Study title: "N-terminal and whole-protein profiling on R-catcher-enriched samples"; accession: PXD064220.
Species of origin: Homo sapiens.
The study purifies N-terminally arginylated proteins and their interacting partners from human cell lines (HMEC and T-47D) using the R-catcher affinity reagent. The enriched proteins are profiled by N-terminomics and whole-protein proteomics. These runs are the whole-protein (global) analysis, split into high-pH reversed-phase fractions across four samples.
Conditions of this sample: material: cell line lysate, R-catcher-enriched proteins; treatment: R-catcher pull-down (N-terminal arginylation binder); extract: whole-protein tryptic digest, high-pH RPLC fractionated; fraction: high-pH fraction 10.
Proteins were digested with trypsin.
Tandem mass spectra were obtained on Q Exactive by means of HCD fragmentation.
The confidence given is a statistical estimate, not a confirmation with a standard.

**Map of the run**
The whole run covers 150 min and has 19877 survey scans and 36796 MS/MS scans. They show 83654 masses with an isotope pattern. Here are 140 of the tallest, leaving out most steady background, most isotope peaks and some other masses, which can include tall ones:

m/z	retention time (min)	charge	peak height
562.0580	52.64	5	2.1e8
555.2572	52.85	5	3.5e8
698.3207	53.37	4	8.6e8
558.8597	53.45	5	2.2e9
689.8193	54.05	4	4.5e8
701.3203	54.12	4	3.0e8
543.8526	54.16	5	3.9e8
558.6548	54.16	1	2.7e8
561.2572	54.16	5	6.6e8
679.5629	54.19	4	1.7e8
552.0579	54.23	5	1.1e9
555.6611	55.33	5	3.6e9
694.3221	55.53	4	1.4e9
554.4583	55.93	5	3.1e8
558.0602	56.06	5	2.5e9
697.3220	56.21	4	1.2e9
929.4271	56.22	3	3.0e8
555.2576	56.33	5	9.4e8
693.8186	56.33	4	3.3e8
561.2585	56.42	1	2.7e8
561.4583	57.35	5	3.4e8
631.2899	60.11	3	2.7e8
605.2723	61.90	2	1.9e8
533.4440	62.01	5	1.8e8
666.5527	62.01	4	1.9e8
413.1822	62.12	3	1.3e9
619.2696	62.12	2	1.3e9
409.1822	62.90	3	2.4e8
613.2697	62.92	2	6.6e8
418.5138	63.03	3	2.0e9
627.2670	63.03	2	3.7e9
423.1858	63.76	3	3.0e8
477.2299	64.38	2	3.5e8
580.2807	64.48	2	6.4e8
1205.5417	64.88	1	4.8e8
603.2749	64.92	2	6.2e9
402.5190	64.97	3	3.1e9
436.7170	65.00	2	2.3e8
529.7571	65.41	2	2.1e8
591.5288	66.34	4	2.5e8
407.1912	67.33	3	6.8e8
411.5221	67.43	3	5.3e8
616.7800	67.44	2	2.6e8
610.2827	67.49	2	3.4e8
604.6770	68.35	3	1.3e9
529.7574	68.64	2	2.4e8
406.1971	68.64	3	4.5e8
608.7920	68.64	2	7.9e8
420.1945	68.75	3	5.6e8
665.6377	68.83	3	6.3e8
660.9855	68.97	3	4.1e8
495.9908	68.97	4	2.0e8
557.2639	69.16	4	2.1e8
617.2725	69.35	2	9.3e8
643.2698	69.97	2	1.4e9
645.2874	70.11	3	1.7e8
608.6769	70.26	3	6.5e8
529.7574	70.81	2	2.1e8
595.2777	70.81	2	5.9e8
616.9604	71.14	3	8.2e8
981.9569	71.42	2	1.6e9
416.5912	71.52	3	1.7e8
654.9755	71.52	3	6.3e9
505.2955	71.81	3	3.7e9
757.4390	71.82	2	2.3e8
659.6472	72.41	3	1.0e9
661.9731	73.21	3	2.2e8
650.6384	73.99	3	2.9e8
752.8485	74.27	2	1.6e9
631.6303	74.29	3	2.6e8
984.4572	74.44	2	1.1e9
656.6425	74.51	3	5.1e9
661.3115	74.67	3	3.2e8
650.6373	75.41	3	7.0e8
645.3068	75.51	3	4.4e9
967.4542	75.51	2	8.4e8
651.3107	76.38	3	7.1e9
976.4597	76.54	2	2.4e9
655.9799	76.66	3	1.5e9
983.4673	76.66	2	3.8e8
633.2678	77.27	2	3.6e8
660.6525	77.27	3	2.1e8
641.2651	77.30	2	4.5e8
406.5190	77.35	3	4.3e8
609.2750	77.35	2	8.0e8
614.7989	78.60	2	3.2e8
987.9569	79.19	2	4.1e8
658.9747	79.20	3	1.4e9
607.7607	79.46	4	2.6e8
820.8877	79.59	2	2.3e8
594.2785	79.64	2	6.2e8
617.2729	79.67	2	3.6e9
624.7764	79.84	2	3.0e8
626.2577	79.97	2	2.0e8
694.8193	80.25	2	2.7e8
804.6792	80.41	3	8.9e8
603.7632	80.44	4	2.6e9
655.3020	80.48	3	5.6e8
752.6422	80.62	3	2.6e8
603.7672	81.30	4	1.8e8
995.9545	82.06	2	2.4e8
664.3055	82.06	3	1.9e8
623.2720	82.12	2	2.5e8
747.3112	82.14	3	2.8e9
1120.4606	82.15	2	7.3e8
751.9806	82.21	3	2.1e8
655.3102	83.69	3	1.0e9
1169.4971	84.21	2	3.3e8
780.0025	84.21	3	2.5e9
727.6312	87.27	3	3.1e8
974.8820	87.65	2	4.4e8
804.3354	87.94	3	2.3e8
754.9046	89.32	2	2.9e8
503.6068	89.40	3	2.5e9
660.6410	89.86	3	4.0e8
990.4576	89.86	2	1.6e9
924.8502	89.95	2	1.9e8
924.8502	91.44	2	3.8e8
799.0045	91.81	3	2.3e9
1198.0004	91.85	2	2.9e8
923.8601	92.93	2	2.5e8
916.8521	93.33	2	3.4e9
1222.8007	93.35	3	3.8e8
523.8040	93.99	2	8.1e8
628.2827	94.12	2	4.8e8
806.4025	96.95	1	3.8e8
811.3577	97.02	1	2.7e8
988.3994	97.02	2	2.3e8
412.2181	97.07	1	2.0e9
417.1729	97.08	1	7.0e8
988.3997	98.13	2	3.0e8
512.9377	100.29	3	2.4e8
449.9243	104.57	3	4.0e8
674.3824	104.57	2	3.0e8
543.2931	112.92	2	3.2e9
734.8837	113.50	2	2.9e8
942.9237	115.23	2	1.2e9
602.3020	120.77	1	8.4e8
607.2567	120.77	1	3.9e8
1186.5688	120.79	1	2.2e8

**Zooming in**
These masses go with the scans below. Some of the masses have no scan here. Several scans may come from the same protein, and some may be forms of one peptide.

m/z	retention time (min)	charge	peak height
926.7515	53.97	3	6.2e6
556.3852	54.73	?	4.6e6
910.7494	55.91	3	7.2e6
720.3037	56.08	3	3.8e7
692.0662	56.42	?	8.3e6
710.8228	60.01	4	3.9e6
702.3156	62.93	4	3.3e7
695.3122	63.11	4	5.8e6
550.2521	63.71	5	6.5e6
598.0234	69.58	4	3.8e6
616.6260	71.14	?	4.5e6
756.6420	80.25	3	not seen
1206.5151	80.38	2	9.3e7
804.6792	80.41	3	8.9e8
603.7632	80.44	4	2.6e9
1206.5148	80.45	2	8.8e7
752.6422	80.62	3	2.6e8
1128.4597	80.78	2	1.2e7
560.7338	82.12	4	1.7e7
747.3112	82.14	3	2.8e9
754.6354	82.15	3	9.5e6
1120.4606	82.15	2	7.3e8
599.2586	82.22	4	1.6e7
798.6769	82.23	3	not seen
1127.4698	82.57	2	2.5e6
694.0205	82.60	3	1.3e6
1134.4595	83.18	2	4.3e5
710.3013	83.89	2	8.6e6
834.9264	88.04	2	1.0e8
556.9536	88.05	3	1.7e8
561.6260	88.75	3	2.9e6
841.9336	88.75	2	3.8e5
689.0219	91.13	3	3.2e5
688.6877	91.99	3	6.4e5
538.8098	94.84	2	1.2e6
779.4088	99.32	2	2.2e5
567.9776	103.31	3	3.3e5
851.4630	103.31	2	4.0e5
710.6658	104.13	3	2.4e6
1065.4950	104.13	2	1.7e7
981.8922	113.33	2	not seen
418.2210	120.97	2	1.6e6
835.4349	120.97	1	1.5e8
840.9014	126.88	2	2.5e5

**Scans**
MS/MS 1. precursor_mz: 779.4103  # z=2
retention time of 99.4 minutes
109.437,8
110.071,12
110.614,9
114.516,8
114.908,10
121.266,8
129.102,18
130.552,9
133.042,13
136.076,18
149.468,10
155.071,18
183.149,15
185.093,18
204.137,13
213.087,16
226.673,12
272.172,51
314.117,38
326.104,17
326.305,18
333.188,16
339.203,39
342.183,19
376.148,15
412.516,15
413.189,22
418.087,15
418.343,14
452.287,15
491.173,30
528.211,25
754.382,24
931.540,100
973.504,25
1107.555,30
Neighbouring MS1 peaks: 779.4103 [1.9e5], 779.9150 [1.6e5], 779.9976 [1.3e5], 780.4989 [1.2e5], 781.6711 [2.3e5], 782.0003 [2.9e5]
Ions assigned: y1-H2O+ at 129.102; b3+ at 314.117; b4+ at 413.189; b5+ at 528.211; y10+ at 931.540
Top hit: C(pyrocam)AVVDVPFGGAKAGVK
Confidence: 40%
Lower-ranked matches: none close

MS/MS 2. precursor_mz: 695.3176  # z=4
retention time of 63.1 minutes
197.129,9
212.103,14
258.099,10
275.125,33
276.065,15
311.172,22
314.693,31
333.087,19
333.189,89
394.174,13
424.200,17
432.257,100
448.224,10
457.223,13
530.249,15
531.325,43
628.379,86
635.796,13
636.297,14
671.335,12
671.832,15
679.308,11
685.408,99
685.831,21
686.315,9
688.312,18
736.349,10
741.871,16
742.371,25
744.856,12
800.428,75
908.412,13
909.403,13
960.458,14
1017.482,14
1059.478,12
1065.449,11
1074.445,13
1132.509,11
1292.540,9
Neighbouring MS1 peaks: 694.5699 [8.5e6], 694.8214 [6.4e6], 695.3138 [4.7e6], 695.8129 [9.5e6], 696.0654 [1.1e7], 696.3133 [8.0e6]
Ions assigned: none made
Top hit: no confident match

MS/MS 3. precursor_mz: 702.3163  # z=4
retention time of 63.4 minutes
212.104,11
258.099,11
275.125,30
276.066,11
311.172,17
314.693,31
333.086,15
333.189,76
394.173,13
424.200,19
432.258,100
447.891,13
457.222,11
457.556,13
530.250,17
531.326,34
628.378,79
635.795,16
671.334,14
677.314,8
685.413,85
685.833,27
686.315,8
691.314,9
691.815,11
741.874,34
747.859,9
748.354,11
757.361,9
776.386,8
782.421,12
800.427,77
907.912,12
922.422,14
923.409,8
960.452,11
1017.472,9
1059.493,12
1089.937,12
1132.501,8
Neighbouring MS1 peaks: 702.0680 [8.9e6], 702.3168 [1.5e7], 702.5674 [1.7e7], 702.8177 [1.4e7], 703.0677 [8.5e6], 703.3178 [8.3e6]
Ions assigned: none made
Top hit: unknown

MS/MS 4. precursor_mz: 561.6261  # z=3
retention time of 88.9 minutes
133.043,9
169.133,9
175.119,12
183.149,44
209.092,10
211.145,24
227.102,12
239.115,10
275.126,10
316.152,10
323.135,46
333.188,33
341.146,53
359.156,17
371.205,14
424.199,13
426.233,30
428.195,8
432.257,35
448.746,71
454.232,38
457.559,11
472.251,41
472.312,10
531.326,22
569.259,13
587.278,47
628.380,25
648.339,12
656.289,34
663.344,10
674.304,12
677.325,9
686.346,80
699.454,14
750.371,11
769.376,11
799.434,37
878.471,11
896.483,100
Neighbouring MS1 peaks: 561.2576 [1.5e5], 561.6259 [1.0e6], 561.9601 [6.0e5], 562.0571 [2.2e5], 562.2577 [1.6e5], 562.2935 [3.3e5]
Ions assigned: int(LP-CO) at 183.149; int(LP) at 211.145; b2-H2O+ at 227.102; int(TH) at 239.115; int(LDS) at 316.152; b3-H2O+ at 341.146; b3+ at 359.156; y3+ at 371.205; y8++ at 448.746; b4-H2O+ at 454.232; y4+ at 472.251; b5-H2O+ at 569.259; b6-H2O+ at 656.289; int(PLVDTH) at 663.344; b6+ at 674.304; y6+ at 686.346; b7-H2O+ at 769.376; y7+ at 799.434; y8-H2O+ at 878.471; y8+ at 896.483
Top hit: E(me)TNLDSLPLVDTHSK
Confidence: 85%
Lower-ranked matches: none close

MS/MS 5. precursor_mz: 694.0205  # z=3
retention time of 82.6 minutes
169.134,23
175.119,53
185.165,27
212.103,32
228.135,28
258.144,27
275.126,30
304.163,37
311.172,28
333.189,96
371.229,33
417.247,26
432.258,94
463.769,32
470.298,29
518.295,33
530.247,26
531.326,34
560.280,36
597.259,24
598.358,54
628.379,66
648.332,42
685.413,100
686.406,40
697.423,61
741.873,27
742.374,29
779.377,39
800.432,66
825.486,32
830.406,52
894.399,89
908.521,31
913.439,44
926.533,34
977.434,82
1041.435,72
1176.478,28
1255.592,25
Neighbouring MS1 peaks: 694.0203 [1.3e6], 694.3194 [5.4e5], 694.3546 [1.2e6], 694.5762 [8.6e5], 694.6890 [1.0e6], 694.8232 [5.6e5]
Ions assigned: y1+ at 175.119; b2+ at 258.144; y2+ at 304.163; b3+ at 371.229; y3+ at 417.247; b8++ at 463.769; b4+ at 470.298; y4+ at 518.295; b5+ at 598.358; b6+ at 697.423; y6+ at 779.377; b7+ at 825.486; y7-CH4SO+ at 830.406; y7+ at 894.399; b8-H2O+ at 908.521; b8+ at 926.533; y8-CH4SO+ at 977.434; y8+ at 1041.435
Top hit: KELVQVQTLM(ox)DNM(ox)TLER
Confidence: 99%
Lower-ranked matches: none close

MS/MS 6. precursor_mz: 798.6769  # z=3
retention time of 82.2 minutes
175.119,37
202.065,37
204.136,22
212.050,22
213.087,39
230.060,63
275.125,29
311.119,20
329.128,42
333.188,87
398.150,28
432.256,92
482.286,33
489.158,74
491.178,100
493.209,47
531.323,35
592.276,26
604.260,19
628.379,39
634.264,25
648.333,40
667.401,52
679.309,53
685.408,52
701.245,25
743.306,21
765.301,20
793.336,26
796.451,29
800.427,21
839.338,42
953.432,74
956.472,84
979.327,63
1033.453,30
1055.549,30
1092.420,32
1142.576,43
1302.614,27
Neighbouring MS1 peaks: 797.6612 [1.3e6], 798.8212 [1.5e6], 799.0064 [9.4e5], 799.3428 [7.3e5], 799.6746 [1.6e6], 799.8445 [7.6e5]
Ions assigned: y1+ at 175.119; a2+ at 202.065; b2-H2O+ at 212.050; int(PD) at 213.087; b2+ at 230.060; b3-H2O+ at 311.119; b3+ at 329.128; y4+ at 482.286; b4+ at 489.158; int(PDYD) at 491.178; int(PDYDL) at 604.260; y6+ at 667.401; b6+ at 701.245; y7+ at 796.451; y16++ at 953.432; y8+ at 956.472; b8+ at 979.327; y17++ at 1033.453; y9+ at 1055.549; b9+ at 1092.420; y10+ at 1142.576; y11+ at 1302.614
Top hit: C(cam)S(-h2o)VC(cam)PDYDLC(cam)SVC(cam)EGKGLHR
Confidence: 90%
Lower-ranked matches: none close

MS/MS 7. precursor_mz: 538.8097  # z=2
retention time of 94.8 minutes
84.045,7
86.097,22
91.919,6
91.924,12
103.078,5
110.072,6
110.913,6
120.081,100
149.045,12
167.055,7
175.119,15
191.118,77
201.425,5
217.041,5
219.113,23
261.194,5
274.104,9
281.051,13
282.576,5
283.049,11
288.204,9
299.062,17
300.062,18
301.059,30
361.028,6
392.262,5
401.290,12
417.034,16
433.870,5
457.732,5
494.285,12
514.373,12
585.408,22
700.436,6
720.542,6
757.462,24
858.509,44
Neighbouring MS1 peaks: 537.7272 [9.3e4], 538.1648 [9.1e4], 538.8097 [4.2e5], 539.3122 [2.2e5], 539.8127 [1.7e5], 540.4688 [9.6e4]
Ions assigned: L/I immonium at 86.097; F immonium at 120.081; y1+ at 175.119; a2+ at 191.118; b2+ at 219.113; int(TGD) at 274.104; y2+ at 288.204; y3+ at 401.290; y9-H2O++ at 494.285; y4+ at 514.373; y5+ at 585.408; y6+ at 700.436; y7+ at 757.462; y8+ at 858.509
Top hit: AFTGDALLIR
Confidence: 99%
Lower-ranked matches: none close

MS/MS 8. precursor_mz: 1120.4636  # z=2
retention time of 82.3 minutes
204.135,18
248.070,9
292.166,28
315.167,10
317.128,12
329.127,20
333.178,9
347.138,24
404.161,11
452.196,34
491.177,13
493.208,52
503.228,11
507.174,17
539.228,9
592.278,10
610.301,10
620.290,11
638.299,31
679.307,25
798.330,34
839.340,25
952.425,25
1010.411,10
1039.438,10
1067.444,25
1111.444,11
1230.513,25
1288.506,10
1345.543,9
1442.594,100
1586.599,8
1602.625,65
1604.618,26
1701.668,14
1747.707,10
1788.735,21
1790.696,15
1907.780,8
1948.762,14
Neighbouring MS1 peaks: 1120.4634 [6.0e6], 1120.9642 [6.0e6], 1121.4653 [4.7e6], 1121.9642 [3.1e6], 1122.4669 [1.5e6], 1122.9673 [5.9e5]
Ions assigned: y2+ at 204.135; int(C(cam)S) at 248.070; b2+ at 292.166; y3-H2O+ at 315.167; int(C(cam)SV-H2O) at 329.127; y3+ at 333.178; int(C(cam)SV) at 347.138; b3+ at 452.196; int(PDYD) at 491.177; y4+ at 493.208; int(C(cam)SVC(cam)) at 507.174; b4+ at 539.228; y5+ at 592.278; a5+ at 610.301; b5-H2O+ at 620.290; b5+ at 638.299; y6+ at 679.307; b6+ at 798.330; y7+ at 839.340; y8+ at 952.425; b8+ at 1010.411; y9+ at 1067.444; precursor-H2O++ at 1111.444; y10+ at 1230.513; b10+ at 1288.506; y11+ at 1345.543; y12+ at 1442.594; y13+ at 1602.625; b14+ at 1747.707; y15+ at 1788.735; y16+ at 1948.762
Top hit: YKC(cam)SVC(cam)PDYDLC(cam)SVC(cam)EGK
Confidence: 99%
Lower-ranked matches: none close

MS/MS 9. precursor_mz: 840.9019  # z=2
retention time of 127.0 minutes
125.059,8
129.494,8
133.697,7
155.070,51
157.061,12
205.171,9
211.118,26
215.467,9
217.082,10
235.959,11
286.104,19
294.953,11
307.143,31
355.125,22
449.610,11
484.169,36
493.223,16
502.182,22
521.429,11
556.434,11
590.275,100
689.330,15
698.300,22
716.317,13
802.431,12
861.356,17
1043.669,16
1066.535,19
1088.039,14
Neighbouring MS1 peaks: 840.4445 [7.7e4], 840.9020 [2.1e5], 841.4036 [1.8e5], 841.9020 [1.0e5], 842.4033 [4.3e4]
Ions assigned: b1+ at 157.061; int(ES) at 217.082; b2+ at 286.104; y2+ at 307.143; b3-H2O+ at 355.125; b4-H2O+ at 484.169; y3+ at 493.223; b4+ at 502.182; y4+ at 590.275; b6-H2O+ at 698.300; b6+ at 716.317; y6+ at 802.431; b7-H2O+ at 861.356; y8+ at 1066.535
Top hit: (fo)-QESEITYLVPWC(cam)K
Confidence: 90%
Lower-ranked matches: none close

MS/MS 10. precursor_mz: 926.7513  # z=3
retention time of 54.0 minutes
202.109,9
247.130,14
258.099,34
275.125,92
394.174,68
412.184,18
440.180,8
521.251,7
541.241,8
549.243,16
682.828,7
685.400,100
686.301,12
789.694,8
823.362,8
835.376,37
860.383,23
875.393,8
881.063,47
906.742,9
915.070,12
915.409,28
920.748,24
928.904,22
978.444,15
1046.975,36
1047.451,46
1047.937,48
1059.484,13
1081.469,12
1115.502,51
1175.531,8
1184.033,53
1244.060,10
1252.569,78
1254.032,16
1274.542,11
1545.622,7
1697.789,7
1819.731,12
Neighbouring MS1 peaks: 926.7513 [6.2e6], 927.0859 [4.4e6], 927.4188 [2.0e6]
Ions assigned: y3++ at 202.109; b4++ at 275.125; b6++ at 412.184; a4+ at 521.251; b4+ at 549.243; b5+ at 686.301; b6+ at 823.362; precursor-H2O+++ at 920.748; y16++ at 928.904; y17++ at 978.444; y18++ at 1046.975; y19++ at 1115.502; y21++ at 1244.060; b21++ at 1254.032
Top hit: KYC(cam)PHHVGHYLGM(ox)DVHDTPDMPR
Confidence: 65%
Lower-ranked matches: KYC(cam)PHHVGHYLGMDVHDTPDM(ox)PR (prob. 20%)

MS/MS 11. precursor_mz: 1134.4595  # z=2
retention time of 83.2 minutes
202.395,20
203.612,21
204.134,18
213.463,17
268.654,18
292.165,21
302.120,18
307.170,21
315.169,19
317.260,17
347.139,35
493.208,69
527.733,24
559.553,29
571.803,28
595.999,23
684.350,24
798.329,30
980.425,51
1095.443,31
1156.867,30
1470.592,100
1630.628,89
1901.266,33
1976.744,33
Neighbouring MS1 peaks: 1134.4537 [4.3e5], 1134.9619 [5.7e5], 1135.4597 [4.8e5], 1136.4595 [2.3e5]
Ions assigned: y2+ at 204.134; b2+ at 292.165; y3-H2O+ at 315.169; int(C(cam)SV) at 347.139; y4+ at 493.208; b6+ at 798.329; y8+ at 980.425; y9+ at 1095.443; y12+ at 1470.592; y13+ at 1630.628; y16+ at 1976.744
Top hit: YKC(cam)SVC(cam)PDYDLC(cam)S(fo)VC(cam)EGK
Confidence: 40%
Lower-ranked matches: none close

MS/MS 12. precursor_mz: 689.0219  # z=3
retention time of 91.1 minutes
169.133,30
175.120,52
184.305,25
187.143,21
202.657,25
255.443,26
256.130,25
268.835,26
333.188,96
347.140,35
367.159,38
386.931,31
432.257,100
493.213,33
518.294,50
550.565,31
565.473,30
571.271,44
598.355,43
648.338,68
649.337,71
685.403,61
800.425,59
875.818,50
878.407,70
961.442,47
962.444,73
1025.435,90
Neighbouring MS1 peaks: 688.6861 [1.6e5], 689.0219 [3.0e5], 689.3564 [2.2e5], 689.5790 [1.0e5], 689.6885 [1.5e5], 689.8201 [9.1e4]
Ions assigned: y1+ at 175.120; int(NMT) at 347.140; y4+ at 518.294; b5+ at 598.355; y5+ at 649.337; y7+ at 878.407; y8-CH4SO+ at 961.442; y8-CH4SO+ isotope at 962.444; y8+ at 1025.435
Top hit: KELVQVQTLM(ox)DNMTLER at M+1
Confidence: 90%
Lower-ranked matches: none close

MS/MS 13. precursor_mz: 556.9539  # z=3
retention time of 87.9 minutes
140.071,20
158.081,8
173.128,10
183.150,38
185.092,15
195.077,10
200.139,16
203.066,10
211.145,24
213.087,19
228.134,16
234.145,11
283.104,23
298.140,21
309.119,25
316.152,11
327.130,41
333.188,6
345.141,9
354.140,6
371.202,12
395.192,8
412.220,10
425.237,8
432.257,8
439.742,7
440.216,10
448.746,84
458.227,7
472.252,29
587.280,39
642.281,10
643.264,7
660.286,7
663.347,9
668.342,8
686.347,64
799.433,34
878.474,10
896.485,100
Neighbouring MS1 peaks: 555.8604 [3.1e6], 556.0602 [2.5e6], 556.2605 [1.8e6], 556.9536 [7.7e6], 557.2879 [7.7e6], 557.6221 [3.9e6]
Against scan 4, this peptide measures about 14.02 Da lighter. Shared peaks include scan 4's y3+, y4+, y6+, y7+, y8+ and y8++. Shifted by that mass: that scan's b3+ to 345.141, b6+ to 660.286.
Ions assigned: int(LP-CO) at 183.150; int(NL-CO) at 200.139; int(DS) at 203.066; int(LP) at 211.145; b2-H2O+ at 213.087; int(NL) at 228.134; y2+ at 234.145; int(LDS-H2O) at 298.140; int(LDS) at 316.152; b3-H2O+ at 327.130; b3+ at 345.141; int(DTH) at 354.140; y3+ at 371.202; int(PLVD) at 425.237; y8-H2O++ at 439.742; b4-H2O+ at 440.216; y8++ at 448.746; b4+ at 458.227; y4+ at 472.252; y5+ at 587.280; b6-NH3+ at 643.264; b6+ at 660.286; int(PLVDTH) at 663.347; y6-H2O+ at 668.342; y6+ at 686.347; y7+ at 799.433; y8-H2O+ at 878.474; y8+ at 896.485
Top hit: ETNLDSLPLVDTHSK
Confidence: 99%
Lower-ranked matches: none close

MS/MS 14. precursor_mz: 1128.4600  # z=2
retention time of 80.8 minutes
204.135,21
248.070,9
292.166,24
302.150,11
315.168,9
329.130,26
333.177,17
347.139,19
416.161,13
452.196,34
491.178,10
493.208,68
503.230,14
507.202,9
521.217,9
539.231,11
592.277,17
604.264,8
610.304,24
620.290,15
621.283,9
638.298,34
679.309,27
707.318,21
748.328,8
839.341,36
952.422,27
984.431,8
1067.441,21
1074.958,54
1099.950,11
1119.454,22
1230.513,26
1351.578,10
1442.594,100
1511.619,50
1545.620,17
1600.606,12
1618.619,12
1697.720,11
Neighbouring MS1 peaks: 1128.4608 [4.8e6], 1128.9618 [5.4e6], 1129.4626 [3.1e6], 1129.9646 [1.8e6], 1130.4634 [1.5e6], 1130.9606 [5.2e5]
Compared with scan 8, the neutral mass is about 15.99 Da heavier. The peaks in common include that scan's y2+, y3+, y4+, y5+, y6+, y7+, y8+ and y10+. Shifted by that mass: scan 8's y13+ to 1618.619.
Ions assigned: y2+ at 204.135; int(C(cam)S) at 248.070; b2+ at 292.166; y3-H2O+ at 315.168; int(C(cam)SV-H2O) at 329.130; y3+ at 333.177; int(C(cam)SV) at 347.139; b3+ at 452.196; y4+ at 493.208; b4-H2O+ at 521.217; b4+ at 539.231; y5+ at 592.277; a5+ at 610.304; b5-H2O+ at 620.290; b5+ at 638.298; y6+ at 679.309; y7+ at 839.341; y8+ at 952.422; precursor-H2O++ at 1119.454; y10+ at 1230.513; y13-H2O+ at 1600.606; y13+ at 1618.619
Top hit: YKC(cam)SVC(cam)P(ox)DYDLC(cam)SVC(cam)EGK
Confidence: 75%
Lower-ranked matches: none close

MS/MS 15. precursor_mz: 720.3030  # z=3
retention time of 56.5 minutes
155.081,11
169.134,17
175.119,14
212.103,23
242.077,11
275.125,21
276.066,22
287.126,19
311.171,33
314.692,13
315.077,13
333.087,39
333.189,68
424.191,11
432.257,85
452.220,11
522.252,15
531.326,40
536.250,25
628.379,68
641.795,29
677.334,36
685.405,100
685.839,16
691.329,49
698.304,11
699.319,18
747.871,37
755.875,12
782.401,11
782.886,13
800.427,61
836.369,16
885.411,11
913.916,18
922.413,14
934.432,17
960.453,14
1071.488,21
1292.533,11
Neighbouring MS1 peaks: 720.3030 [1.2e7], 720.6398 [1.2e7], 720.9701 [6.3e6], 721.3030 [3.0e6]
Ions assigned: none made
Top hit: unidentified

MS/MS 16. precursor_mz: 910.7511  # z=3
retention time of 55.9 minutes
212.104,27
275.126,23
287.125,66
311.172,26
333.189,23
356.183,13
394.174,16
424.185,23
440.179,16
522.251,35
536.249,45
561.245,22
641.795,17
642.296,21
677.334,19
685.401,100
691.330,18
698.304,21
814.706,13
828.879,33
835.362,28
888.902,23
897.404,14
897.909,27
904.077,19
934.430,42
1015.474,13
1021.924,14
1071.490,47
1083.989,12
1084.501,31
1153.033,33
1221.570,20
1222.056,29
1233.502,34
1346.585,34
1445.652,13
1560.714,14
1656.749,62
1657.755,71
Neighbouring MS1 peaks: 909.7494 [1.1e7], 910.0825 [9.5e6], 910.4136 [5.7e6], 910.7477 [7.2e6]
Ions assigned: none made
Top hit: none found

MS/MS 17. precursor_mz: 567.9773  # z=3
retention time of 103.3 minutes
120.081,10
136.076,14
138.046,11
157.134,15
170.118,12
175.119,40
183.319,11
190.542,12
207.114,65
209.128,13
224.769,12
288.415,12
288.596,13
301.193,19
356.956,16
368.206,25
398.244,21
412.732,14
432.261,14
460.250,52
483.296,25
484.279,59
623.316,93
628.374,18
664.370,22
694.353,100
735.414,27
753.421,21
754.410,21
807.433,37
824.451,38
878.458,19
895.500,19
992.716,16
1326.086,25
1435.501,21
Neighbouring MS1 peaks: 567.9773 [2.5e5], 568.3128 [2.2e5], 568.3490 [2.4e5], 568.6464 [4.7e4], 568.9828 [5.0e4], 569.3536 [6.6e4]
Ions assigned: Y immonium at 136.076; y1+ at 175.119; y4+ at 460.250; b4+ at 484.279; y5+ at 623.316; b6-H2O+ at 664.370; y6+ at 694.353; b7-H2O+ at 735.414; b7+ at 753.421; y7+ at 807.433; b8+ at 824.451; y8+ at 878.458; b9+ at 895.500
Top hit: IINE(me)PTAAAIAYGLDR
Confidence: 85%
Lower-ranked matches: none close

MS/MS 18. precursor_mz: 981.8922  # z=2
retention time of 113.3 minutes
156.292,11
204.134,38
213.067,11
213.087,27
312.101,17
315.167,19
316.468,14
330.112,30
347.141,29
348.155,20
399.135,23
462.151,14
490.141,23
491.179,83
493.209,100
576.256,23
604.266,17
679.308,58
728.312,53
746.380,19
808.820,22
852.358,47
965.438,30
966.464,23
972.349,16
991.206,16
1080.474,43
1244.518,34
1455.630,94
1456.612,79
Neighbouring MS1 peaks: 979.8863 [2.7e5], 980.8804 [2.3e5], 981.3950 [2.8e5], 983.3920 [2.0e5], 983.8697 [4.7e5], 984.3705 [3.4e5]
Ions assigned: none made
Top hit: not identified

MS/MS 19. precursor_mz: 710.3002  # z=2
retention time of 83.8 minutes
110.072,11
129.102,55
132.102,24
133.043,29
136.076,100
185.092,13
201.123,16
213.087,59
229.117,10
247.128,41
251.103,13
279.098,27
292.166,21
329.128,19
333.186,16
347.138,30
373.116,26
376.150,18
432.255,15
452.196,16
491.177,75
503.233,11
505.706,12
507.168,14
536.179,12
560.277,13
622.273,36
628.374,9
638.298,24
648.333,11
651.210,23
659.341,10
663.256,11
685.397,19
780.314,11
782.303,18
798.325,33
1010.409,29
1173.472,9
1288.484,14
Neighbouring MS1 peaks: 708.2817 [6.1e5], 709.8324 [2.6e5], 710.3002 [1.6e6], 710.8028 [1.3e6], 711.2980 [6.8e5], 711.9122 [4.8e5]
Relative to scan 8, this peptide measures about 820.33 Da lighter. The peaks in common include scan 8's b2+, b3+, b5+, b6+ and b8+. Moved by the same mass: that scan's y8+ to 132.102 (y1+ here), y12+ to 622.273 (y5+ here), y13+ to 782.303 (y6+ here).
Ions assigned: y1+ at 132.102; C(cam) immonium at 133.043; Y immonium at 136.076; int(PD-CO) at 185.092; int(PD) at 213.087; y2-H2O+ at 229.117; y2+ at 247.128; int(DY-CO) at 251.103; int(DY) at 279.098; b2+ at 292.166; int(C(cam)SV-H2O) at 329.128; int(C(cam)SV) at 347.138; int(C(cam)PD) at 373.116; int(PDY) at 376.150; b3+ at 452.196; int(PDYD) at 491.177; b8++ at 505.706; int(C(cam)SVC(cam)) at 507.168; int(C(cam)PDY) at 536.179; y5+ at 622.273; b5+ at 638.298; b6-H2O+ at 780.314; y6+ at 782.303; b6+ at 798.325; b8+ at 1010.409; b9+ at 1173.472
Top hit: YKC(cam)SVC(cam)PDYDL
Confidence: 99%
Lower-ranked matches: none close

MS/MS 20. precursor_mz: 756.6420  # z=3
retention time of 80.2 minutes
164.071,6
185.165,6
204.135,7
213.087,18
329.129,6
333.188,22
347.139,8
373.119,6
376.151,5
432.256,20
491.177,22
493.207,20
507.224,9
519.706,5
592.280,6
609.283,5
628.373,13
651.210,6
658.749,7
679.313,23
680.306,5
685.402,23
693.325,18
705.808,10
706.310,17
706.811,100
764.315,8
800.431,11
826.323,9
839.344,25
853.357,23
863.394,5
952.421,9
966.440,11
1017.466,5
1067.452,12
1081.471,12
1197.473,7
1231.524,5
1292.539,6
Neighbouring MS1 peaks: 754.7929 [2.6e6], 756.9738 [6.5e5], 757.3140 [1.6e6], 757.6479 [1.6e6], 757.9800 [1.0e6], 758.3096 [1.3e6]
Ions assigned: y2+ at 204.135; int(C(cam)SV-H2O) at 329.129; int(C(cam)SV) at 347.139; int(C(cam)PD) at 373.119; int(PDY) at 376.151; int(PDYD) at 491.177; y4+ at 493.207; b8++ at 519.706; y5+ at 592.280; b10++ at 658.749; y6+ at 679.313; b6+ at 826.323; y7+ at 839.344; y8+ at 952.421; y9+ at 1067.452
Top hit: YKC(cam)S(fo)VC(cam)PDYDLC(cam)SVC(cam)EGK
Confidence: 45%
Lower-ranked matches: (fo)-YKC(cam)SVC(cam)PDYDLC(cam)SVC(cam)EGK (prob. 40%)

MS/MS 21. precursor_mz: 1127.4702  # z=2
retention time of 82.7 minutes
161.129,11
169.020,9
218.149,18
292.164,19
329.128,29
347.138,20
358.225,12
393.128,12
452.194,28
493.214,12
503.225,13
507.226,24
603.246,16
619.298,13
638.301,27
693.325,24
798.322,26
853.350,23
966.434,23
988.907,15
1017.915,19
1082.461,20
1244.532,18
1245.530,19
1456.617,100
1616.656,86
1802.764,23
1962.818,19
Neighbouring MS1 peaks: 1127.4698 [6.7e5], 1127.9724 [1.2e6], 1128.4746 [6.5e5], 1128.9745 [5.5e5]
Ions assigned: none made
Top hit: not identified

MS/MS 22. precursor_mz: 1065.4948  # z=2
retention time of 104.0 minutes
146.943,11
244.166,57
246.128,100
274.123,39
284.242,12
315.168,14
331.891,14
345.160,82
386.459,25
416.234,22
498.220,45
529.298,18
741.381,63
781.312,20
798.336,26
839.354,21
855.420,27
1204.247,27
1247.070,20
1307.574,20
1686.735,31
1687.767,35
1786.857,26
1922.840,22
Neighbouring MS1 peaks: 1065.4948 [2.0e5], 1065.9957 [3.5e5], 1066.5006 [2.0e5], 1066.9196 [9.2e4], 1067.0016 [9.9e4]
Ions assigned: y2+ at 244.166; a2+ at 246.128; b2+ at 274.123; b3+ at 345.160; int(PDGID) at 498.220; y5+ at 529.298; y7+ at 741.381; y8+ at 855.420
Top hit: C(cam)IAVGESDGSIWNPDGIDPK
Confidence: 90%
Lower-ranked matches: none close

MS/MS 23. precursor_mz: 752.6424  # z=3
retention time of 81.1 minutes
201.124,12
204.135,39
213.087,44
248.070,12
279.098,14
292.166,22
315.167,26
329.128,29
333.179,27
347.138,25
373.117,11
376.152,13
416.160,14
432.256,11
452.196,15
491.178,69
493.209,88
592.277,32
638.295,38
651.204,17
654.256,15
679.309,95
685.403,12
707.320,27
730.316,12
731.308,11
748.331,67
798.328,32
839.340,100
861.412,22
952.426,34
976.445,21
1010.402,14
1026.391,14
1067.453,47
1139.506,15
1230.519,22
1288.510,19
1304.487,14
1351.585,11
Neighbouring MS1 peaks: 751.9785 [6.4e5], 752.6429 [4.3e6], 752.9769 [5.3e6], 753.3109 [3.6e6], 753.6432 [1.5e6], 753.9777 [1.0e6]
Compared with scan 8, the neutral mass is about 15.99 Da heavier. Recurring here: that scan's y3+, y4+, y5+, y6+, y7+, y8+, y9+ and y10+. Shifted by that mass: scan 8's b10+ to 1304.487.
Ions assigned: y2+ at 204.135; int(C(cam)S) at 248.070; int(DY) at 279.098; b2+ at 292.166; y3-H2O+ at 315.167; int(C(cam)SV-H2O) at 329.128; y3+ at 333.179; int(C(cam)SV) at 347.138; b3+ at 452.196; y4+ at 493.209; y5+ at 592.277; b5+ at 638.295; y6+ at 679.309; b6+ at 798.328; y7+ at 839.340; y8+ at 952.426; y9+ at 1067.453; y10+ at 1230.519; b10+ at 1304.487
Top hit: YKC(cam)SVC(cam)P(ox)DYDLC(cam)SVC(cam)EGK
Confidence: 75%
Lower-ranked matches: none close

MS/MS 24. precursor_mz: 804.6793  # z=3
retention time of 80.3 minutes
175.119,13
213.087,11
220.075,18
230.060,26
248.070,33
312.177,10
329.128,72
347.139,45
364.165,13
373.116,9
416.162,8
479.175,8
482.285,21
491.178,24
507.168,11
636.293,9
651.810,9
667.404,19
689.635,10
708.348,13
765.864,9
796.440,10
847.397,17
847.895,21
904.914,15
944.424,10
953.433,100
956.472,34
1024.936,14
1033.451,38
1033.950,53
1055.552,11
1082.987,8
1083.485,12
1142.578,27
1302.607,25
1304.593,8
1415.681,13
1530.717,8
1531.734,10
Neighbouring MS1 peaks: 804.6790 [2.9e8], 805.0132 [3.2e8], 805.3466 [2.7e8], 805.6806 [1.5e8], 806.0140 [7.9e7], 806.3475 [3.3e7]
Compared with scan 6, the neutral mass is about 18.01 Da heavier. Shared peaks include scan 6's y6+, y7+, y8+, y9+, y10+, y11+, y16++ and y17++. Moved by the same mass: scan 6's b2+ to 248.070, b3+ to 347.139, b4+ to 507.168.
Ions assigned: y1+ at 175.119; int(PD) at 213.087; a2+ at 220.075; b2-H2O+ at 230.060; b2+ at 248.070; y2+ at 312.177; b3-H2O+ at 329.128; b3+ at 347.139; int(C(cam)PD) at 373.116; a4+ at 479.175; y4+ at 482.285; int(PDYD) at 491.178; b4+ at 507.168; y11++ at 651.810; y6+ at 667.404; y12++ at 708.348; y13++ at 765.864; y7+ at 796.440; y14++ at 847.397; y14++ isotope at 847.895; y15++ at 904.914; y16-H2O++ at 944.424; y16++ at 953.433; y8+ at 956.472; y17-NH3++ at 1024.936; y17++ at 1033.451; y17++ isotope at 1033.950; y9+ at 1055.552; y18++ at 1082.987; y18++ isotope at 1083.485; y10+ at 1142.578; y11+ at 1302.607; y12+ at 1415.681; y13+ at 1530.717
Top hit: C(cam)SVC(cam)PDYDLC(cam)SVC(cam)EGKGLHR
Confidence: 99%
Lower-ranked matches: none close

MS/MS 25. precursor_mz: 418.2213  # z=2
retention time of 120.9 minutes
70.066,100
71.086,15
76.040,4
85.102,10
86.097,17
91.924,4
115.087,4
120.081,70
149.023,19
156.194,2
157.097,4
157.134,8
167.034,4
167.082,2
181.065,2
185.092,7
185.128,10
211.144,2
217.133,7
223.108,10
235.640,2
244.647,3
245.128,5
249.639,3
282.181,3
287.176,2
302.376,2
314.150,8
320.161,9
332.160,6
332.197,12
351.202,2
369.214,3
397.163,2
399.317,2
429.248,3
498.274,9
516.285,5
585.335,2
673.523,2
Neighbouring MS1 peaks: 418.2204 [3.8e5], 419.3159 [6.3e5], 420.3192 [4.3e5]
Ions assigned: P immonium at 70.066; y1+ at 76.040; L/I immonium at 86.097; F immonium at 120.081; int(PS-CO) at 157.097; a2+ at 157.134; int(PS-H2O) at 167.082; int(PS) at 185.092; b2+ at 185.128; int(FP-CO) at 217.133; y2+ at 223.108; int(FP) at 245.128; int(FPS-H2O) at 314.150; y3+ at 320.161; int(FPS) at 332.160; b3+ at 332.197; b4+ at 429.248; b5-H2O+ at 498.274; b5+ at 516.285
Top hit: LAFPSPFG
Confidence: 99%
Lower-ranked matches: none close

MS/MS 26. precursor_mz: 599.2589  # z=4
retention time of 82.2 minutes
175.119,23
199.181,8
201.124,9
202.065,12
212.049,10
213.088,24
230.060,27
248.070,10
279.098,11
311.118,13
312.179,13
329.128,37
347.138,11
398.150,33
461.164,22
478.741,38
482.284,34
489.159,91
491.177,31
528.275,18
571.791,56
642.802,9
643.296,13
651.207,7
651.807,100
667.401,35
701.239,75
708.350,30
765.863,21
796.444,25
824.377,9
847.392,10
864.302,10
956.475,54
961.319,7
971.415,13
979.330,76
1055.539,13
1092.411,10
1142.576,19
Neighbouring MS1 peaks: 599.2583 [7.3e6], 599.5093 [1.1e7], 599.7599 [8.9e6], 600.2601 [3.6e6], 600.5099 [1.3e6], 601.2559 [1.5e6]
The same neutral mass and time as scan 6, whose b8+, b9+, y4+, y6+, y7+, y8+, y9+ and y10+ are here too. So it is probably the same peptide, although on its own this scan gives no match.
Ions assigned: none made
Top hit: no peptide assigned

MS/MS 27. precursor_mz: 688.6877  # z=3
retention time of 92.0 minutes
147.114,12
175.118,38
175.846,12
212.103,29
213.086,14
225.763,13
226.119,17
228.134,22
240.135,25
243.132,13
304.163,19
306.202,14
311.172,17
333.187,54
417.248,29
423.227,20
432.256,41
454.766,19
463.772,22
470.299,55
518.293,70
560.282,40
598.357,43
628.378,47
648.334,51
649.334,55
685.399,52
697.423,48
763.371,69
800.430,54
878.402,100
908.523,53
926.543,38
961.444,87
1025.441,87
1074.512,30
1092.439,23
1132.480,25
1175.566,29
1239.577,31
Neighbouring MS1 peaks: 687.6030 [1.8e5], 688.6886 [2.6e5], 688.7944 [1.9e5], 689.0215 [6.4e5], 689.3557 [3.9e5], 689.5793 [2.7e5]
Against scan 5, the neutral mass is about 16.00 Da lighter. The peaks in common include that scan's b5+, b6+, b8+, b8++, y1+, y2+, y3+ and y4+. Moved by the same mass: that scan's y6+ to 763.371, y7+ to 878.402, y8+ to 1025.441.
Ions assigned: y1+ at 175.118; int(VQ) at 228.134; b2-H2O+ at 240.135; y2+ at 304.163; y3+ at 417.248; b8-H2O++ at 454.766; b8++ at 463.772; b4+ at 470.299; y4+ at 518.293; b5+ at 598.357; y5+ at 649.334; b6+ at 697.423; y6+ at 763.371; y7+ at 878.402; b8-H2O+ at 908.523; b8+ at 926.543; y8-CH4SO+ at 961.444; y8+ at 1025.441; y10+ at 1239.577
Top hit: KELVQVQTLM(ox)DNMTLER
Confidence: 99%
Lower-ranked matches: none close

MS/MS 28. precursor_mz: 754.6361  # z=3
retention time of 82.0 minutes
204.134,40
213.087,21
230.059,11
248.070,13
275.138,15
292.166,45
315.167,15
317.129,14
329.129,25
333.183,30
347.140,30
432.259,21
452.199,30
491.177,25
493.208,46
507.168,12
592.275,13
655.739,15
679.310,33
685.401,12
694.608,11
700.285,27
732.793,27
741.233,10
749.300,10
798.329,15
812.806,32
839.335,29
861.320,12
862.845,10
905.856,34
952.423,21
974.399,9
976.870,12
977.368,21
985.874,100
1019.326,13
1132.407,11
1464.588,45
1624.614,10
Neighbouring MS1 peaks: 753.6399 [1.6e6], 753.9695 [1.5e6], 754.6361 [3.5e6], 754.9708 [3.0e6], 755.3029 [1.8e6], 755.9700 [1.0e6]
Compared with scan 8, the neutral mass is about 21.97 Da heavier. Recurring here: that scan's b6+, y2+, y3+, y4+, y5+, y6+, y7+ and y8+. Shifted by that mass: scan 8's y12+ to 1464.588, y13+ to 1624.614.
Ions assigned: y2+ at 204.134; int(PD) at 213.087; int(C(cam)S-H2O) at 230.059; int(C(cam)S) at 248.070; b2-NH3+ at 275.138; b2+ at 292.166; y3-H2O+ at 315.167; int(C(cam)SV-H2O) at 329.129; y3+ at 333.183; int(C(cam)SV) at 347.140; b3+ at 452.199; y4+ at 493.208; int(C(cam)SVC(cam)) at 507.168; y5+ at 592.275; b10++ at 655.739; y6+ at 679.310; y17+++ at 700.285; y12++ at 732.793; b6+ at 798.329; y13++ at 812.806; y7+ at 839.335; y15++ at 905.856; y8+ at 952.423; y16-H2O++ at 976.870; y16-NH3++ at 977.368; y16++ at 985.874; y12+ at 1464.588; y13+ at 1624.614
Top hit: YKC(cam)SVC(cam)PDYDLC(cam)SVC(cam)EGK with a sodium ion in place of a proton (+21.982 Da) (unlocalised)
Confidence: 90%
Lower-ranked matches: none close

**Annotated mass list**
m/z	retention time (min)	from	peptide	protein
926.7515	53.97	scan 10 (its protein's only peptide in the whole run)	KYC(cam)PHHVGHYLGM(ox)DVHDTPDMPR (site uncertain)	XPNPEP3 (rests on one peptide)
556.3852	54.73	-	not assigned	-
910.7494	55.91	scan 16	not assigned	-
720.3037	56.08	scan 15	not assigned	-
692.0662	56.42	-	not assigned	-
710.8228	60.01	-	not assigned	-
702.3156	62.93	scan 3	not assigned	-
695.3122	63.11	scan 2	not assigned	-
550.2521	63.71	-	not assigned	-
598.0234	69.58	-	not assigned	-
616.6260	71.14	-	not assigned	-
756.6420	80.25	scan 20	YKC(cam)S(fo)VC(cam)PDYDLC(cam)SVC(cam)EGK (site uncertain)	SQSTM1
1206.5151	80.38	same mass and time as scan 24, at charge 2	C(cam)SVC(cam)PDYDLC(cam)SVC(cam)EGKGLHR	SQSTM1
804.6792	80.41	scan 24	C(cam)SVC(cam)PDYDLC(cam)SVC(cam)EGKGLHR	SQSTM1
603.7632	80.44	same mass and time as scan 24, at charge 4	C(cam)SVC(cam)PDYDLC(cam)SVC(cam)EGKGLHR	SQSTM1
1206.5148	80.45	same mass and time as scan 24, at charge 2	C(cam)SVC(cam)PDYDLC(cam)SVC(cam)EGKGLHR	SQSTM1
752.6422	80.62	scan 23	YKC(cam)SVC(cam)P(ox)DYDLC(cam)SVC(cam)EGK (uncertain)	SQSTM1, if the peptide is right
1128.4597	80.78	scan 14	YKC(cam)SVC(cam)P(ox)DYDLC(cam)SVC(cam)EGK (uncertain)	SQSTM1, if the peptide is right
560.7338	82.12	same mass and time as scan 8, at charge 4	YKC(cam)SVC(cam)PDYDLC(cam)SVC(cam)EGK	SQSTM1
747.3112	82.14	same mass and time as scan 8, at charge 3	YKC(cam)SVC(cam)PDYDLC(cam)SVC(cam)EGK	SQSTM1
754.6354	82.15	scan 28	YKC(cam)SVC(cam)PDYDLC(cam)SVC(cam)EGK + a sodium ion in place of a proton (+21.982 Da) (site open)	SQSTM1
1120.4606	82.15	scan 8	YKC(cam)SVC(cam)PDYDLC(cam)SVC(cam)EGK	SQSTM1
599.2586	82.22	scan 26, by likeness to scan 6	C(cam)S(-h2o)VC(cam)PDYDLC(cam)SVC(cam)EGKGLHR	SQSTM1
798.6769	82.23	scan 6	C(cam)S(-h2o)VC(cam)PDYDLC(cam)SVC(cam)EGKGLHR	SQSTM1
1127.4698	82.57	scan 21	not assigned	-
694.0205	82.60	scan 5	KELVQVQTLM(ox)DNM(ox)TLER	EEA1
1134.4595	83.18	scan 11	YKC(cam)SVC(cam)PDYDLC(cam)S(fo)VC(cam)EGK (only a guess)	SQSTM1, if the peptide is right
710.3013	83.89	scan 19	YKC(cam)SVC(cam)PDYDL	SQSTM1
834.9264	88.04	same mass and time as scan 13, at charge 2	ETNLDSLPLVDTHSK	VIM
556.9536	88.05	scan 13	ETNLDSLPLVDTHSK	VIM
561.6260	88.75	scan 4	E(me)TNLDSLPLVDTHSK	VIM
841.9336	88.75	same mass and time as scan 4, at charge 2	E(me)TNLDSLPLVDTHSK	VIM
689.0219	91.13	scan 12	KELVQVQTLM(ox)DNMTLER at M+1	EEA1
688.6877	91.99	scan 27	KELVQVQTLM(ox)DNMTLER	EEA1
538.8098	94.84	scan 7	AFTGDALLIR	ETHE1
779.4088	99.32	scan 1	C(pyrocam)AVVDVPFGGAKAGVK (only a guess)	GLUD1 (or a close relative), if the peptide is right
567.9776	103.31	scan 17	IINE(me)PTAAAIAYGLDR	HSPA1A (or a close relative)
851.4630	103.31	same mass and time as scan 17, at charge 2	IINE(me)PTAAAIAYGLDR	HSPA1A (or a close relative)
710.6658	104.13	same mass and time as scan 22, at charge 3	C(cam)IAVGESDGSIWNPDGIDPK	GLUD1 (or a close relative)
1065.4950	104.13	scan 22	C(cam)IAVGESDGSIWNPDGIDPK	GLUD1 (or a close relative)
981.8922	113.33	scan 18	not assigned	-
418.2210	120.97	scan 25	LAFPSPFG	SQSTM1
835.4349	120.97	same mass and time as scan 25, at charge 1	LAFPSPFG	SQSTM1
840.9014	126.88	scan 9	(fo)-QESEITYLVPWC(cam)K	NIPSNAP3A

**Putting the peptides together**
- Scans 6, 8, 19, 20, 24, 25 and 28: 4 peptides of Sequestosome-1 (SQSTM1, Q13501). These scans cover residues 140-161 and 166-173 of its 440 residues. Scans 11, 14 and 23 may belong here too.